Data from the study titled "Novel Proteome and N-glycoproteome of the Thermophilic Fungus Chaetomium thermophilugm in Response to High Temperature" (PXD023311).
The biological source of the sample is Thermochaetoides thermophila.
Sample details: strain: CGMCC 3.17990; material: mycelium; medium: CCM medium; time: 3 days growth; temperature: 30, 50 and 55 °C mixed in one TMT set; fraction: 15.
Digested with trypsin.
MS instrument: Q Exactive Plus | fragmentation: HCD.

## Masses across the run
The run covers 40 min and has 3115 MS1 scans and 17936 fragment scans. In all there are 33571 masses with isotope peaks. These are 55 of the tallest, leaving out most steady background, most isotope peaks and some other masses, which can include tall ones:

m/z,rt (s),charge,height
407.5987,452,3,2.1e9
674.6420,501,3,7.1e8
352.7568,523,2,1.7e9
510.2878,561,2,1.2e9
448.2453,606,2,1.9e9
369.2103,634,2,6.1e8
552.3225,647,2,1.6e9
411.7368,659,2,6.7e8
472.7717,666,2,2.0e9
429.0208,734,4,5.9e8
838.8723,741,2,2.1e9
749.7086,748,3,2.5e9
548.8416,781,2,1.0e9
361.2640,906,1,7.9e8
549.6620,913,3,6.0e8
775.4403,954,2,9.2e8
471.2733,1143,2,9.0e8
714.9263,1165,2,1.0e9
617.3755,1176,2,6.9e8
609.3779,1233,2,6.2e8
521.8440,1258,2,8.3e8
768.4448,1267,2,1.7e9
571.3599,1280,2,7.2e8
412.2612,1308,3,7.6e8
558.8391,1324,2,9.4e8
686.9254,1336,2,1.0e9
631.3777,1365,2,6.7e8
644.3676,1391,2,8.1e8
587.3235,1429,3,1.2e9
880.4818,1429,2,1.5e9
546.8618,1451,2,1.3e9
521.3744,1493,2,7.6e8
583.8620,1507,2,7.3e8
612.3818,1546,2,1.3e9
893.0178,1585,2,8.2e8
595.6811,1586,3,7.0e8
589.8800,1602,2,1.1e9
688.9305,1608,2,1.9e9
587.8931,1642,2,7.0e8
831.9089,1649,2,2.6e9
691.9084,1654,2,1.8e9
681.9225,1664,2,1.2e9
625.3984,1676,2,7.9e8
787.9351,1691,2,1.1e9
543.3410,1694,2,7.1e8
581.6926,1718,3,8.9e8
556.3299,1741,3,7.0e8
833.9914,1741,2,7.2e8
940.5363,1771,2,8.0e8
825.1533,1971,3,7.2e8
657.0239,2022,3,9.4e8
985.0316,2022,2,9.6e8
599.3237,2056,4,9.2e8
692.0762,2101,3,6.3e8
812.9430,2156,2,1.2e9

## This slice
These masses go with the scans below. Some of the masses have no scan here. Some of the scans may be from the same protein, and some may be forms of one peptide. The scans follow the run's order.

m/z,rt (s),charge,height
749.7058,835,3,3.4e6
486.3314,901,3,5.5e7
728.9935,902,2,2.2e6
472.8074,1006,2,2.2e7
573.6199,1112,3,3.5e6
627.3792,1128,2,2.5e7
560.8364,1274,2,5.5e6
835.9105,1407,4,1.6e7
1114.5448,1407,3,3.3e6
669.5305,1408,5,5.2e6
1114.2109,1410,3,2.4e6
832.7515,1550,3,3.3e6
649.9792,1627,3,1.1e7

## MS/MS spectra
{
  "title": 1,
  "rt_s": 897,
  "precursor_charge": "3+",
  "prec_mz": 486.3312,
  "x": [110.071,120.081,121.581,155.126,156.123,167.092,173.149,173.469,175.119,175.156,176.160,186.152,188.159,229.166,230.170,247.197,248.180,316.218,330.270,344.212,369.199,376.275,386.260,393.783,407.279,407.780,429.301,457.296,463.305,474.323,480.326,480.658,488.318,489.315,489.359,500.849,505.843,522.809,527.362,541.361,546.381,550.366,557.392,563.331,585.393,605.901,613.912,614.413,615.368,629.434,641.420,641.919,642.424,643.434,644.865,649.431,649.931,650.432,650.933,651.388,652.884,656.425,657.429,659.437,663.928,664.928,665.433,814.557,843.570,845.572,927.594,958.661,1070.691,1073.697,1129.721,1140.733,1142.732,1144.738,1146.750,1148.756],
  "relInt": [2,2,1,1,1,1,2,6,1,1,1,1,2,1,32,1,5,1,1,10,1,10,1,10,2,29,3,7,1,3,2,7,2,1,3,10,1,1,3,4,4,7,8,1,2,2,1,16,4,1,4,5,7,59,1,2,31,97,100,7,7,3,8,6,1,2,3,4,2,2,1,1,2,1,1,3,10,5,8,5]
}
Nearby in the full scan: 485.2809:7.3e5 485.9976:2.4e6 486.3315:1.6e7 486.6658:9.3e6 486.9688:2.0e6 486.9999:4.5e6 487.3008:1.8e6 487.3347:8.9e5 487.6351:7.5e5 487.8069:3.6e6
Sequences that fit:
1. (tmt)-NLK(tmt)PGLK(tmt) 99%
Protein: glucan endo-1,3-beta-D-glucosidase (CTHT_0003990, G0RZS2, Chaetomium thermophilum)
Ion assignments:
- whole tag, 230.170
- a1, 316.218
- b1, 344.212
- y1, 376.275
- b3^2+, 407.780
- a2, 429.301
- b2, 457.296
- prec-H2O^3+, 480.326
- prec-NH3^3+, 480.658
- y2, 489.359
- y5^2+, 500.849
- b6^2+, 541.361
- y3, 546.381
- y6^2+, 557.392
- y4, 643.434
- b3, 814.557

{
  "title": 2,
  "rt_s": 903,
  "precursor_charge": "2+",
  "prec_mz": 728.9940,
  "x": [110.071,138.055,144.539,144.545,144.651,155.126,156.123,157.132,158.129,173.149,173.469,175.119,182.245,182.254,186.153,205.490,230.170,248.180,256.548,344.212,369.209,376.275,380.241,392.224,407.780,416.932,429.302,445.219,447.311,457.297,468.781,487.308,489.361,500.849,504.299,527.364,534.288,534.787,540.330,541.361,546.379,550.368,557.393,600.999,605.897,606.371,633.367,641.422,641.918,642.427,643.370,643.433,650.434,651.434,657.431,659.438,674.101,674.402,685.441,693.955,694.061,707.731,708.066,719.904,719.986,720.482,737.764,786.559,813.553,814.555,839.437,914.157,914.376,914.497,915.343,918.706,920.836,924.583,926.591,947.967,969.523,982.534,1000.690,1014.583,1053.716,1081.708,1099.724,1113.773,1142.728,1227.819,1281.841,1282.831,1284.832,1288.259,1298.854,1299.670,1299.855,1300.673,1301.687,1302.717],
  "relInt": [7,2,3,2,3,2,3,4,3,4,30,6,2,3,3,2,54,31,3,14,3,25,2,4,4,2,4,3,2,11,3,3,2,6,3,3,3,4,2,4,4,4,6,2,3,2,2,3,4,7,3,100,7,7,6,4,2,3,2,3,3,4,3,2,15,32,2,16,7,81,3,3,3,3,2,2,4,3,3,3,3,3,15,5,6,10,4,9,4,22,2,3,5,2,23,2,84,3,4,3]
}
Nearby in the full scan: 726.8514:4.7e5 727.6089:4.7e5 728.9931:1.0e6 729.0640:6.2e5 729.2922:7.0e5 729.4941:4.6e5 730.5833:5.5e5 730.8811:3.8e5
The same neutral mass as scan 1, in a different charge state and at about the same time. Recurring here: scan 1's b3, b6^2+, y1, y2, y3, y4, y5^2+ and y6^2+.
Sequences that fit:
1. (tmt)-NLK(tmt)PGLK(tmt) 95%
Protein: glucan endo-1,3-beta-D-glucosidase (CTHT_0003990, G0RZS2, Chaetomium thermophilum)
Ion assignments:
- whole tag, 230.170
- b1, 344.212
- y1, 376.275
- a2, 429.302
- b2, 457.297
- y2, 489.361
- y5^2+, 500.849
- b6^2+, 541.361
- y3, 546.379
- y6^2+, 557.393
- y4, 643.433
- prec-H2O^2+, 719.986
- prec-NH3^2+, 720.482
- a3, 786.559
- b3, 814.555
- y5, 1000.690
- a6, 1053.716
- b6, 1081.708
- y6, 1113.773

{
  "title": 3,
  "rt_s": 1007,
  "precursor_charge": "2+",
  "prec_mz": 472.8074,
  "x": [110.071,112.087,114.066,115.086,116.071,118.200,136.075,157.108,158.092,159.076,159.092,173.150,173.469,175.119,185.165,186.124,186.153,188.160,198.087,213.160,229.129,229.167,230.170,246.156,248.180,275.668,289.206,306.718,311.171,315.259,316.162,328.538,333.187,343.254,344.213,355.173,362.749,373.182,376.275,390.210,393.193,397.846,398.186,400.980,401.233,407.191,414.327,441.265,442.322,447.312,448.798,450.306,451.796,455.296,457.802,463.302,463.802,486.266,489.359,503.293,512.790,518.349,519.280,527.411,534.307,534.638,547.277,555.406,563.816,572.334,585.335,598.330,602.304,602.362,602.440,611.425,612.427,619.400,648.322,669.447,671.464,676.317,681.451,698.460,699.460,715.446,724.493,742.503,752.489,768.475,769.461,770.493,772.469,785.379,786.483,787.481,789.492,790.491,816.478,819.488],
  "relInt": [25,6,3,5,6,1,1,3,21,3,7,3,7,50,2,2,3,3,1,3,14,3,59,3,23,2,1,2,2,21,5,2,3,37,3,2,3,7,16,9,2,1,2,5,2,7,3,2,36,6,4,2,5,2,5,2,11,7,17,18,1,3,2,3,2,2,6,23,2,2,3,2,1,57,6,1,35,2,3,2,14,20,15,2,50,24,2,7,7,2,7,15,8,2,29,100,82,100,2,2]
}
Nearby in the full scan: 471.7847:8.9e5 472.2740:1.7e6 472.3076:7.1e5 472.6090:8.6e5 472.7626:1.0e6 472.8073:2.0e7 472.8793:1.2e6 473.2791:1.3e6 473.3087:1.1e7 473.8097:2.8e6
Sequences that fit:
1. (tmt)-IVLGSAR 90%
2. (tmt)-LVIGSAR 5%
Mass alone cannot separate the I and L versions.
Protein: Pentafunctional AROM polypeptide (CTHT_0008860, G0S061, Chaetomium thermophilum)
Ion assignments for the leading candidate:
- Imm-R-NH3, 112.087
- y1-H2O, 157.108
- y1-NH3, 158.092
- y1, 175.119
- y2-NH3, 229.129
- whole tag, 230.170
- y2, 246.156
- a1, 315.259
- y3-NH3, 316.162
- y3, 333.187
- b1, 343.254
- y4-NH3, 373.182
- y4, 390.210
- a2, 414.327
- b2, 442.322
- prec-H2O^2+, 463.802
- y5-NH3, 486.266
- y5, 503.293
- a3, 527.411
- b3, 555.406
- y6-NH3, 585.335
- y6, 602.362
- b4, 612.427
- a5, 671.464
- b5-H2O, 681.451
- b5, 699.460
- a6, 742.503
- b6-H2O, 752.489
- b6, 770.493

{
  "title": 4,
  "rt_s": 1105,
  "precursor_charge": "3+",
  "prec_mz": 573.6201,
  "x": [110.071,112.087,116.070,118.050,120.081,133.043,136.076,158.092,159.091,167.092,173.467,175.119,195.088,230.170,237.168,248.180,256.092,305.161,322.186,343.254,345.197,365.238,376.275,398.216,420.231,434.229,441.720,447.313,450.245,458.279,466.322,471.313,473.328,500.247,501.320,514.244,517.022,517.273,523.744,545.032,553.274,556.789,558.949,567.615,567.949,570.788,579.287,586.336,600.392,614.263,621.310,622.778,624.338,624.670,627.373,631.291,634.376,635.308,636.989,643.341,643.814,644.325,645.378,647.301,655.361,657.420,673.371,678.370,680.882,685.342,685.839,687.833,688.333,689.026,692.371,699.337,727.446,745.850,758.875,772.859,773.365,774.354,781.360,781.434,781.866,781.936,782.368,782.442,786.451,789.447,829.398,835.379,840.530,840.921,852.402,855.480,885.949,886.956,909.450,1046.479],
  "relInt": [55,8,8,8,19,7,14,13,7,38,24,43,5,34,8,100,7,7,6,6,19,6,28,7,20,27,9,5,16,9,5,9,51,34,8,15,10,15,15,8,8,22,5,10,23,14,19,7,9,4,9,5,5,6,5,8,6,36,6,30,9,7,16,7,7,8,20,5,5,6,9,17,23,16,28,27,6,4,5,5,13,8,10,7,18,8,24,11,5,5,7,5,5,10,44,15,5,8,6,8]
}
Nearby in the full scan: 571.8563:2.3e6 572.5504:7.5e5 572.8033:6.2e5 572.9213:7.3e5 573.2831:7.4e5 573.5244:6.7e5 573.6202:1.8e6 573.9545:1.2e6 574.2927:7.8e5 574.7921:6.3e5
Sequences that fit:
1. (tmt)-DINTH(cam)C(cam)LEQFR 90%
Protein: NADH-ubiquinone oxidoreductase (CTHT_0010950, G0S0R3, Chaetomium thermophilum)
Ion assignments:
- Imm-H, 110.071
- Imm-R-NH3, 112.087
- Imm-F, 120.081
- Imm-C(cam), 133.043
- y1-NH3, 158.092
- y1, 175.119
- whole tag, 230.170
- y2-NH3, 305.161
- y2, 322.186
- b1, 345.197
- b5^2+, 434.229
- y3, 450.245
- b2, 458.279
- b6^2+, 514.244
- y7^2+, 523.744
- prec-H2O^3+, 567.615
- prec-NH3^3+, 567.949
- b7^2+, 570.788
- y4, 579.287
- y9-NH3^2+, 622.778
- y9^2+, 631.291
- b8^2+, 635.308
- a4, 645.378
- b4-H2O, 655.361
- b4, 673.371
- y10^2+, 687.833
- y10^2+ isotope, 688.333
- y5, 692.371
- b9^2+, 699.337
- y6-NH3, 835.379
- y6, 852.402
- y7, 1046.479

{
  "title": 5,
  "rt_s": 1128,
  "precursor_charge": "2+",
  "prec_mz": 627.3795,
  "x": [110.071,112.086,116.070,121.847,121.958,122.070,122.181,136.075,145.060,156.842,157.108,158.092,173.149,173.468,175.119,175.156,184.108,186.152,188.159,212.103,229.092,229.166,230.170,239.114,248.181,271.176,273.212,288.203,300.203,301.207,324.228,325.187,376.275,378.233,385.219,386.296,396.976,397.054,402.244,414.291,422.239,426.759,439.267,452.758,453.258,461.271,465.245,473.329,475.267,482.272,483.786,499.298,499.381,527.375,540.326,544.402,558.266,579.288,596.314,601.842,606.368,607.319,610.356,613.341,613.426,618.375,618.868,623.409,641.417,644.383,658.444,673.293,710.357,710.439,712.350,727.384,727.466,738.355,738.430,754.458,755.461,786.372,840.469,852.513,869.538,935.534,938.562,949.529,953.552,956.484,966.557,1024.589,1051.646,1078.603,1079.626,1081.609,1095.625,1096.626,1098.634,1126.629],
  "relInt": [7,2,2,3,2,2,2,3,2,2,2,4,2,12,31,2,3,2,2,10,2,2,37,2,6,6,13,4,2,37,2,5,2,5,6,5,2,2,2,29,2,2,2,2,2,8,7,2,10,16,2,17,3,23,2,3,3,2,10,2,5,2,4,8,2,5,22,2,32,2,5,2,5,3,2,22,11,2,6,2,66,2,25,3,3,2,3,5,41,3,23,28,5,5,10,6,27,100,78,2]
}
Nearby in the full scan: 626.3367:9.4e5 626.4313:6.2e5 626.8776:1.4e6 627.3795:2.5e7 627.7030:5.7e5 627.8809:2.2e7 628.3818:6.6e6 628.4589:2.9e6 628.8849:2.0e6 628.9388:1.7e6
Sequences that fit:
1. (tmt)-ALLNNPNLR 99%
Protein: glucan endo-1,3-beta-D-glucosidase (CTHT_0003990, G0RZS2, Chaetomium thermophilum)
Ion assignments:
- Imm-R-NH3, 112.086
- y1-H2O, 157.108
- y1-NH3, 158.092
- y1, 175.119
- internal NP-CO, 184.108
- internal NP, 212.103
- internal NN, 229.092
- whole tag, 230.170
- y2-NH3, 271.176
- a1, 273.212
- y2, 288.203
- b1, 301.207
- internal PNL, 325.187
- y3-NH3, 385.219
- a2, 386.296
- y3, 402.244
- b2, 414.291
- y4-NH3, 482.272
- y4, 499.298
- a3, 499.381
- b3, 527.375
- y5-NH3, 596.314
- y5, 613.341
- a4, 613.426
- prec-H2O^2+, 618.375
- prec-NH3^2+, 618.868
- b4-H2O, 623.409
- b4, 641.417
- y6-NH3, 710.357
- y6, 727.384
- a5, 727.466
- b5-NH3, 738.430
- b5, 755.461
- y7, 840.469
- b6, 852.513
- a7, 938.562
- b7-NH3, 949.529
- y8, 953.552
- b7, 966.557

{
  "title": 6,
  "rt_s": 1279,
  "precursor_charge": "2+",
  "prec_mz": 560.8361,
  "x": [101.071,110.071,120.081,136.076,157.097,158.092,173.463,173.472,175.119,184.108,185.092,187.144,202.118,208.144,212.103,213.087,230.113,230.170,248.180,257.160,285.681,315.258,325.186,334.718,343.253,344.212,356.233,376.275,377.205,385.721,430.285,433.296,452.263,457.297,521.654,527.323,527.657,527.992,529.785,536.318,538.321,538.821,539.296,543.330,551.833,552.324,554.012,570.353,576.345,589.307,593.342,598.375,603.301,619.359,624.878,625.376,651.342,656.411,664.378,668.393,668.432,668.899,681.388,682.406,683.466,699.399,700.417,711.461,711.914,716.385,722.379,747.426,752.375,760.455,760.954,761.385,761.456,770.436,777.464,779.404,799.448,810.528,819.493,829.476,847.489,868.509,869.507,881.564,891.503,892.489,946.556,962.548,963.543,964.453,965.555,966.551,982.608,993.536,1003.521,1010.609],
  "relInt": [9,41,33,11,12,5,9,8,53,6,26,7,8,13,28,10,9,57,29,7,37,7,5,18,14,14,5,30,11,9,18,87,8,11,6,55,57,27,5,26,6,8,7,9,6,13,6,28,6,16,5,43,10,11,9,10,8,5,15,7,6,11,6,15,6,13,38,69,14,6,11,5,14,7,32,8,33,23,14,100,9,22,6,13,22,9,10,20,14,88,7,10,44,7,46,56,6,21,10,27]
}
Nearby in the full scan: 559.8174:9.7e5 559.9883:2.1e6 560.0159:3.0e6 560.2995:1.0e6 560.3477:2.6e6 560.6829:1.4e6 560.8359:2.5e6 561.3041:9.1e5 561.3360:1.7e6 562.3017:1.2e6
Sequences that fit:
1. (tmt)-NLAATFVR 90%
Protein: Endosomal peripheral membrane protein (CTHT_0041720, G0SAB9, Chaetomium thermophilum)
Ion assignments:
- Imm-F, 120.081
- y1-NH3, 158.092
- y1, 175.119
- whole tag, 230.170
- y2-NH3, 257.160
- b1, 344.212
- b2, 457.297
- prec-H2O^2+, 551.833
- prec-NH3^2+, 552.324
- y5, 593.342
- y6, 664.378
- b5-H2O, 682.406
- b5, 700.417
- y7, 777.464
- a6, 819.493
- b6-H2O, 829.476
- b6, 847.489
- b7, 946.556

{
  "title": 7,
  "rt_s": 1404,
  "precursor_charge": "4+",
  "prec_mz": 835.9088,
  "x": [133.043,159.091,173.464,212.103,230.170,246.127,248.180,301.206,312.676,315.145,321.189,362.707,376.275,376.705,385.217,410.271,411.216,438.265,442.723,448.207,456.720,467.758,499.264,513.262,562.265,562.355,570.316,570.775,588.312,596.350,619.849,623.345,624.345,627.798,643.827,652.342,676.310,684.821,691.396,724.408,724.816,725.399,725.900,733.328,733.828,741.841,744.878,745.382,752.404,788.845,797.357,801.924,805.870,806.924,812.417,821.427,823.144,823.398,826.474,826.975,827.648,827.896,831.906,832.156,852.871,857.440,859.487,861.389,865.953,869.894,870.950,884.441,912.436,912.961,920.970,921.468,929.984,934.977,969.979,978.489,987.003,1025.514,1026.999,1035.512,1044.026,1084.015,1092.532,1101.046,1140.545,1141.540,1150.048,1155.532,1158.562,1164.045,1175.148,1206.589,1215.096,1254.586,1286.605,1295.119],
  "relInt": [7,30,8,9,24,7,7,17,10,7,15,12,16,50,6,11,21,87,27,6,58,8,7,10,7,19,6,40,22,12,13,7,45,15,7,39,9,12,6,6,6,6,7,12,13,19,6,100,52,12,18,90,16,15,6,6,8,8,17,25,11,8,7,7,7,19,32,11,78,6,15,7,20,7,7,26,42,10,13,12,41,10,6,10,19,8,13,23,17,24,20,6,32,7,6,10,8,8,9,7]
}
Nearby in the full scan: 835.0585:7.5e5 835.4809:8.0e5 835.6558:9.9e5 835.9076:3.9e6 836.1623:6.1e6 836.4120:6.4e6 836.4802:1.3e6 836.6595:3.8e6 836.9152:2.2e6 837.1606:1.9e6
Sequences that fit:
1. (tmt)-AHWQC(cam)LDNNNQQLWQC(cam)RPAEWK(tmt) 99%
Protein: NADH-ubiquinone oxidoreductase (CTHT_0010950, G0S0R3, Chaetomium thermophilum)
Ion assignments:
- Imm-C(cam), 133.043
- Imm-W, 159.091
- whole tag, 230.170
- b1, 301.206
- b3^2+, 312.676
- internal WQ, 315.145
- y1, 376.275
- b4^2+, 376.705
- a2, 410.271
- b2, 438.265
- b5-NH3^2+, 448.207
- b5^2+, 456.720
- b6^2+, 513.262
- b7-NH3^2+, 562.265
- y2, 562.355
- b7^2+, 570.775
- y7^2+, 588.312
- a3, 596.350
- b3, 624.345
- b8^2+, 627.798
- y8-NH3^2+, 643.827
- y8^2+, 652.342
- b9-NH3^2+, 676.310
- b9^2+, 684.821
- y3, 691.396
- a4, 724.408
- b10-NH3^2+, 733.328
- b10-NH3^2+ isotope, 733.828
- b10^2+, 741.841
- y9^2+, 745.382
- b4, 752.404
- b11-NH3^2+, 797.357
- y10^2+, 801.924
- b11^2+, 805.870
- y11-NH3^2+, 857.440
- y5, 859.487
- b12-NH3^2+, 861.389
- y11^2+, 865.953
- b12^2+, 869.894
- a5, 884.441
- b5, 912.436
- y12-H2O^2+, 920.970
- y12-NH3^2+, 921.468
- y12^2+, 929.984
- y13-NH3^2+, 978.489
- y13^2+, 987.003
- b6, 1025.514
- y14-NH3^2+, 1035.512
- y14^2+, 1044.026
- y15-NH3^2+, 1092.532
- y15^2+, 1101.046
- b7, 1140.545
- b7 isotope, 1141.540
- y16-NH3^2+, 1150.048
- y16^2+, 1158.562
- y17-NH3^2+, 1206.589
- y17^2+, 1215.096
- b8, 1254.586
- y18-NH3^2+, 1286.605
- y18^2+, 1295.119

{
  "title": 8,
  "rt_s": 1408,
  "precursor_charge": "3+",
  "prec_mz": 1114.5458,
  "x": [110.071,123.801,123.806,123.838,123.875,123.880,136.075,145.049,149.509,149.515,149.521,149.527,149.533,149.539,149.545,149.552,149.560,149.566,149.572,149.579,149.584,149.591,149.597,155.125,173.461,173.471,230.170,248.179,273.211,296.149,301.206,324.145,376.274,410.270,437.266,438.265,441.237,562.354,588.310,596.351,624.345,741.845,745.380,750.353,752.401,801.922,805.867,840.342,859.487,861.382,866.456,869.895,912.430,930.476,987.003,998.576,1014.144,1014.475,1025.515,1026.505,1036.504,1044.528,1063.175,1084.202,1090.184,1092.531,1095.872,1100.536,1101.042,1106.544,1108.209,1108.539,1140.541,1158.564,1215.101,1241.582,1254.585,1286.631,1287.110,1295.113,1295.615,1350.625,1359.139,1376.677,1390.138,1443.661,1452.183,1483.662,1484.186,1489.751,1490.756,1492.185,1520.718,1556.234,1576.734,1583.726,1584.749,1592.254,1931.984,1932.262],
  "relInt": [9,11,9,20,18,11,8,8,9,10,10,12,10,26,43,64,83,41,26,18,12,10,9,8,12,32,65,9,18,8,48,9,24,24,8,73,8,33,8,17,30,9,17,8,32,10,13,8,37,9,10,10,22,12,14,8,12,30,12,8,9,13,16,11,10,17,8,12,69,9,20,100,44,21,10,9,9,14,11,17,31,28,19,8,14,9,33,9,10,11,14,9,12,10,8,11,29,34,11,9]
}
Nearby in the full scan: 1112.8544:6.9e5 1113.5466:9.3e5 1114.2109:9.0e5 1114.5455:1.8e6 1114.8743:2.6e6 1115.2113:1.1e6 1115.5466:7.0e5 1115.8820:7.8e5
Sequences that fit:
1. (tmt)-AHWQC(cam)LDNNNQQLWQC(cam)RPAEWK(tmt) with an M+1 precursor 99%
Protein: NADH-ubiquinone oxidoreductase (CTHT_0010950, G0S0R3, Chaetomium thermophilum)
Ion assignments:
- Imm-H, 110.071
- whole tag, 230.170
- a1, 273.211
- internal HW-CO, 296.149
- b1, 301.206
- internal HW, 324.145
- y1, 376.274
- a2, 410.270
- b2, 438.265
- y2, 562.354
- y7^2+, 588.310
- a3, 596.351
- b3, 624.345
- b10^2+, 741.845
- y9^2+, 745.380
- b4, 752.401
- y10^2+, 801.922
- b11^2+, 805.867
- y5, 859.487
- b12-NH3^2+, 861.382
- b12^2+, 869.895
- b5, 912.430
- y13^2+, 987.003
- y21^3+, 1014.144
- y21^3+ isotope, 1014.475
- b6, 1025.515
- y15-NH3^2+, 1092.531
- y15^2+, 1101.042
- prec-H2O^3+, 1108.209
- prec-NH3^3+, 1108.539
- b7, 1140.541
- y16^2+, 1158.564
- y17^2+, 1215.101
- b17^2+, 1241.582
- b8, 1254.585
- y18^2+, 1295.113
- y18^2+ isotope, 1295.615
- b9-H2O, 1350.625
- y19^2+, 1359.139
- b20^2+, 1390.138
- y20-NH3^2+, 1443.661
- y20^2+, 1452.183
- y9, 1489.751
- y9 isotope, 1490.756
- y21^2+, 1520.718

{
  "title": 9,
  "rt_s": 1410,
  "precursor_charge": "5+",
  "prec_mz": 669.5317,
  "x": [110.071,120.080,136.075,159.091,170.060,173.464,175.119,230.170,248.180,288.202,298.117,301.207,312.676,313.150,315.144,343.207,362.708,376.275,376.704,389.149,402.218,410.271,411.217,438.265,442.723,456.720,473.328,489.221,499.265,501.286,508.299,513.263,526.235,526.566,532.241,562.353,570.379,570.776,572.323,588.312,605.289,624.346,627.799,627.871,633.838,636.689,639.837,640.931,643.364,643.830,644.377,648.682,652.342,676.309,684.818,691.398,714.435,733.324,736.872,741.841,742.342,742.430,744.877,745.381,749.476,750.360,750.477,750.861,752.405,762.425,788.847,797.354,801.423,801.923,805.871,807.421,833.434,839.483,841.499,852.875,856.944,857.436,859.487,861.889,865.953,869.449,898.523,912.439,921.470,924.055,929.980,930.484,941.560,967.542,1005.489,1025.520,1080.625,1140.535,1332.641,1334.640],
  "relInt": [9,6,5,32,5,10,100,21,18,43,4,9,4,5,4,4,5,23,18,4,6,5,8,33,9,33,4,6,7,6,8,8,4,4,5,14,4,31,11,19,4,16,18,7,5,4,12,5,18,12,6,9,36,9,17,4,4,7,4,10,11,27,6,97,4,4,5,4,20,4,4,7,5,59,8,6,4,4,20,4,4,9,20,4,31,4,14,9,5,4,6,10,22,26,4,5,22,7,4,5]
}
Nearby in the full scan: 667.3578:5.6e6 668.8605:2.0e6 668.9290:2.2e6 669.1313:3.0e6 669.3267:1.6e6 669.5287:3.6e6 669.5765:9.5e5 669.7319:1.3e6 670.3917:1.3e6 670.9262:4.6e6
Sequences that fit:
1. (tmt)-AHWQC(cam)LDNNNQQLWQC(cam)RPAEWK(tmt) with an M+3 precursor 99%
Protein: NADH-ubiquinone oxidoreductase (CTHT_0010950, G0S0R3, Chaetomium thermophilum)
Ion assignments:
- Imm-H, 110.071
- Imm-W, 159.091
- whole tag, 230.170
- b1, 301.207
- b3^2+, 312.676
- internal WQ, 315.144
- y1, 376.275
- b4^2+, 376.704
- internal C(cam)LD, 389.149
- a2, 410.271
- b2, 438.265
- b5^2+, 456.720
- y6^2+, 508.299
- b6^2+, 513.263
- y2, 562.353
- b7^2+, 570.776
- y7^2+, 588.312
- b3, 624.346
- b8^2+, 627.799
- y8-NH3^2+, 643.830
- y8^2+, 652.342
- b9-NH3^2+, 676.309
- b9^2+, 684.818
- y3, 691.398
- b10-NH3^2+, 733.324
- y9-NH3^2+, 736.872
- b10^2+, 741.841
- b10^2+ isotope, 742.342
- y9^2+, 745.381
- b4, 752.405
- b11-NH3^2+, 797.354
- y10^2+, 801.923
- b11^2+, 805.871
- y11-H2O^2+, 856.944
- y11-NH3^2+, 857.436
- y5, 859.487
- y11^2+, 865.953
- b5, 912.439
- y12-NH3^2+, 921.470
- y12^2+, 929.980
- y12^2+ isotope, 930.484
- b6, 1025.520
- b7, 1140.535

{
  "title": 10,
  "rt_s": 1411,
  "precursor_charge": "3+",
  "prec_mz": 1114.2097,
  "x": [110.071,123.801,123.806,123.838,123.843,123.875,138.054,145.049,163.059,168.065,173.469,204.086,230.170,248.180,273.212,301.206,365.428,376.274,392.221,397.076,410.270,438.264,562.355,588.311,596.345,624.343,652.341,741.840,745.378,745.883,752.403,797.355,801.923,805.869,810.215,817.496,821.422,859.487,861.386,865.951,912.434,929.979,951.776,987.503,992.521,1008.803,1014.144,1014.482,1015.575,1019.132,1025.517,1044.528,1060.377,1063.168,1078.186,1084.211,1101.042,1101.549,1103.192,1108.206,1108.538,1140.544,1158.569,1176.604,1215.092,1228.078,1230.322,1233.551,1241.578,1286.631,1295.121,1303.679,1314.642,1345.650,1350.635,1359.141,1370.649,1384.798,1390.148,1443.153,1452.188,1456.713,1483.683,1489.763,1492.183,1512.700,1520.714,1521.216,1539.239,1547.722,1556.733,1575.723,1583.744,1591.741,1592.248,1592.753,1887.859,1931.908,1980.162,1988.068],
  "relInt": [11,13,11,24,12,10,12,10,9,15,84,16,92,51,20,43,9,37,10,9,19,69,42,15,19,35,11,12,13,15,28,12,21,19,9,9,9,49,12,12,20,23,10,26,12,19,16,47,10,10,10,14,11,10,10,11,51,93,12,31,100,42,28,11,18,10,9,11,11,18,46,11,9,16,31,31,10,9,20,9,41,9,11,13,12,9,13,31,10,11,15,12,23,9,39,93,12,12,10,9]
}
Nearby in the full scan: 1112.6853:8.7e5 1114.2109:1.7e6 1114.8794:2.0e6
Same neutral mass as scan 7, at another charge and at about the same time. The peaks in common include scan 7's y9^2+, y10^2+, y11^2+, y12^2+, y15^2+, y16^2+, y17^2+ and y18^2+.
Sequences that fit:
1. (tmt)-AHWQC(cam)LDNNNQQLWQC(cam)RPAEWK(tmt) 99%
Protein: NADH-ubiquinone oxidoreductase (CTHT_0010950, G0S0R3, Chaetomium thermophilum)
Ion assignments:
- Imm-H, 110.071
- whole tag, 230.170
- a1, 273.212
- b1, 301.206
- y1, 376.274
- a2, 410.270
- b2, 438.264
- y2, 562.355
- y7^2+, 588.311
- a3, 596.345
- b3, 624.343
- y8^2+, 652.341
- b10^2+, 741.840
- y9^2+, 745.378
- y9^2+ isotope, 745.883
- b4, 752.403
- b11-NH3^2+, 797.355
- y10^2+, 801.923
- b11^2+, 805.869
- y5, 859.487
- b12-NH3^2+, 861.386
- y11^2+, 865.951
- b5, 912.434
- y12^2+, 929.979
- y21^3+, 1014.144
- y21^3+ isotope, 1014.482
- y6, 1015.575
- b6, 1025.517
- y15^2+, 1101.042
- y15^2+ isotope, 1101.549
- prec-H2O^3+, 1108.206
- prec-NH3^3+, 1108.538
- b7, 1140.544
- y16^2+, 1158.569
- y17^2+, 1215.092
- b17^2+, 1241.578
- y8-NH3, 1286.631
- y18^2+, 1295.121
- y8, 1303.679
- b9-H2O, 1350.635
- y19^2+, 1359.141
- b20^2+, 1390.148
- y20^2+, 1452.188
- y9, 1489.763
- y21^2+, 1520.714
- y21^2+ isotope, 1521.216

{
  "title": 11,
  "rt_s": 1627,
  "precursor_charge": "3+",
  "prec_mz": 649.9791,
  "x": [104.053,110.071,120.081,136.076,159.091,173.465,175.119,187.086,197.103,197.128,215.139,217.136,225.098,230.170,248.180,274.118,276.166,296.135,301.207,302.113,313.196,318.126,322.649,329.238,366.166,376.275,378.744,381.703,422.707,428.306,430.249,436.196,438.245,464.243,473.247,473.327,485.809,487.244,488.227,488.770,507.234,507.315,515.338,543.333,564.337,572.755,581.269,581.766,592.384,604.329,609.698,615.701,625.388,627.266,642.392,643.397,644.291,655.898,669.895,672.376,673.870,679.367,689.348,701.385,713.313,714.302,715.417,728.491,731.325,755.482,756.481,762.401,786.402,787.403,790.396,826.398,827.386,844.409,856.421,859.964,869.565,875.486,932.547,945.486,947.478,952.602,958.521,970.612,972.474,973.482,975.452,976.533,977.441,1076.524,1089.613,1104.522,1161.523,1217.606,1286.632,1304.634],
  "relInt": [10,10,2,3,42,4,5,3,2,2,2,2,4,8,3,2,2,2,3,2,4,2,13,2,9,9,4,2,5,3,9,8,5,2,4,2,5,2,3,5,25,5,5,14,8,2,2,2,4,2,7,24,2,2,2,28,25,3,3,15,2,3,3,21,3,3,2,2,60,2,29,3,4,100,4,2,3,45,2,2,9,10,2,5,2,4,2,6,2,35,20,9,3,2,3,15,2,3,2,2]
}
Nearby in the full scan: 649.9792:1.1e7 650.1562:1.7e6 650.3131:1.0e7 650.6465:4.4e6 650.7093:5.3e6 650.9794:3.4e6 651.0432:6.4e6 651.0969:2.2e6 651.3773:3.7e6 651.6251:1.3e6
Sequences that fit:
1. (tmt)-AEIEDWMLSHAC(cam)TR 99%
Protein: Pentafunctional AROM polypeptide (CTHT_0008860, G0S061, Chaetomium thermophilum)
Ion assignments:
- Imm-M, 104.053
- Imm-H, 110.071
- Imm-W, 159.091
- y1, 175.119
- internal SH-CO, 197.103
- internal SH, 225.098
- whole tag, 230.170
- internal DW-CO, 274.118
- y2, 276.166
- internal SHA, 296.135
- b1, 301.207
- internal DW, 302.113
- internal WM, 318.126
- y5^2+, 322.649
- y6^2+, 366.166
- y7^2+, 422.707
- b2, 430.249
- y3, 436.196
- y8^2+, 488.227
- y4, 507.234
- a3, 515.338
- b3, 543.333
- y9-NH3^2+, 572.755
- y9^2+, 581.269
- y9^2+ isotope, 581.766
- y5-NH3, 627.266
- y5, 644.291
- b4, 672.376
- y6-H2O, 713.313
- y6-NH3, 714.302
- y6, 731.325
- b5, 787.403
- y7-H2O, 826.398
- y7-NH3, 827.386
- y7, 844.409
- a6, 945.486
- b6, 973.482
- y8, 975.452
- a7, 1076.524
- b7, 1104.522
- y9, 1161.523
- b8, 1217.606
- b9-H2O, 1286.632
- b9, 1304.634

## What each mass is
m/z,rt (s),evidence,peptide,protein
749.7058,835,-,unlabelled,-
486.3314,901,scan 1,(tmt)-NLK(tmt)PGLK(tmt),"glucan endo-1,3-beta-D-glucosidase (G0RZS2)"
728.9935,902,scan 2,(tmt)-NLK(tmt)PGLK(tmt),"glucan endo-1,3-beta-D-glucosidase (G0RZS2)"
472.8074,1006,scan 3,(tmt)-IVLGSAR,Pentafunctional AROM polypeptide (G0S061)
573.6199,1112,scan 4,(tmt)-DINTH(cam)C(cam)LEQFR,NADH-ubiquinone oxidoreductase (G0S0R3)
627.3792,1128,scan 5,(tmt)-ALLNNPNLR,"glucan endo-1,3-beta-D-glucosidase (G0RZS2)"
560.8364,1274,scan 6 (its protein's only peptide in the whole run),(tmt)-NLAATFVR,Endosomal peripheral membrane protein (G0SAB9) (rests on one peptide)
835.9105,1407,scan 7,(tmt)-AHWQC(cam)LDNNNQQLWQC(cam)RPAEWK(tmt),NADH-ubiquinone oxidoreductase (G0S0R3)
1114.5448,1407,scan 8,(tmt)-AHWQC(cam)LDNNNQQLWQC(cam)RPAEWK(tmt) with an M+1 precursor,NADH-ubiquinone oxidoreductase (G0S0R3)
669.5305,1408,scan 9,(tmt)-AHWQC(cam)LDNNNQQLWQC(cam)RPAEWK(tmt) with an M+3 precursor,NADH-ubiquinone oxidoreductase (G0S0R3)
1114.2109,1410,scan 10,(tmt)-AHWQC(cam)LDNNNQQLWQC(cam)RPAEWK(tmt),NADH-ubiquinone oxidoreductase (G0S0R3)
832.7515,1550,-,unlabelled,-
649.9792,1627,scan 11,(tmt)-AEIEDWMLSHAC(cam)TR,Pentafunctional AROM polypeptide (G0S061)

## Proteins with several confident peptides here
- Scans 1, 2 and 5: 2 peptides of glucan endo-1,3-beta-D-glucosidase (CTHT_0003990, G0RZS2, Chaetomium thermophilum). These scans cover residues 406-414 and 700-706 of its 716 residues.
- Scans 3 and 11: 2 peptides of Pentafunctional AROM polypeptide (CTHT_0008860, G0S061, Chaetomium thermophilum). These scans cover residues 99-112 and 249-255 of its 1581 residues.
- Scans 4, 7, 8, 9 and 10: 2 peptides of NADH-ubiquinone oxidoreductase (CTHT_0010950, G0S0R3, Chaetomium thermophilum). These scans cover residues 86-118 of its 186 residues.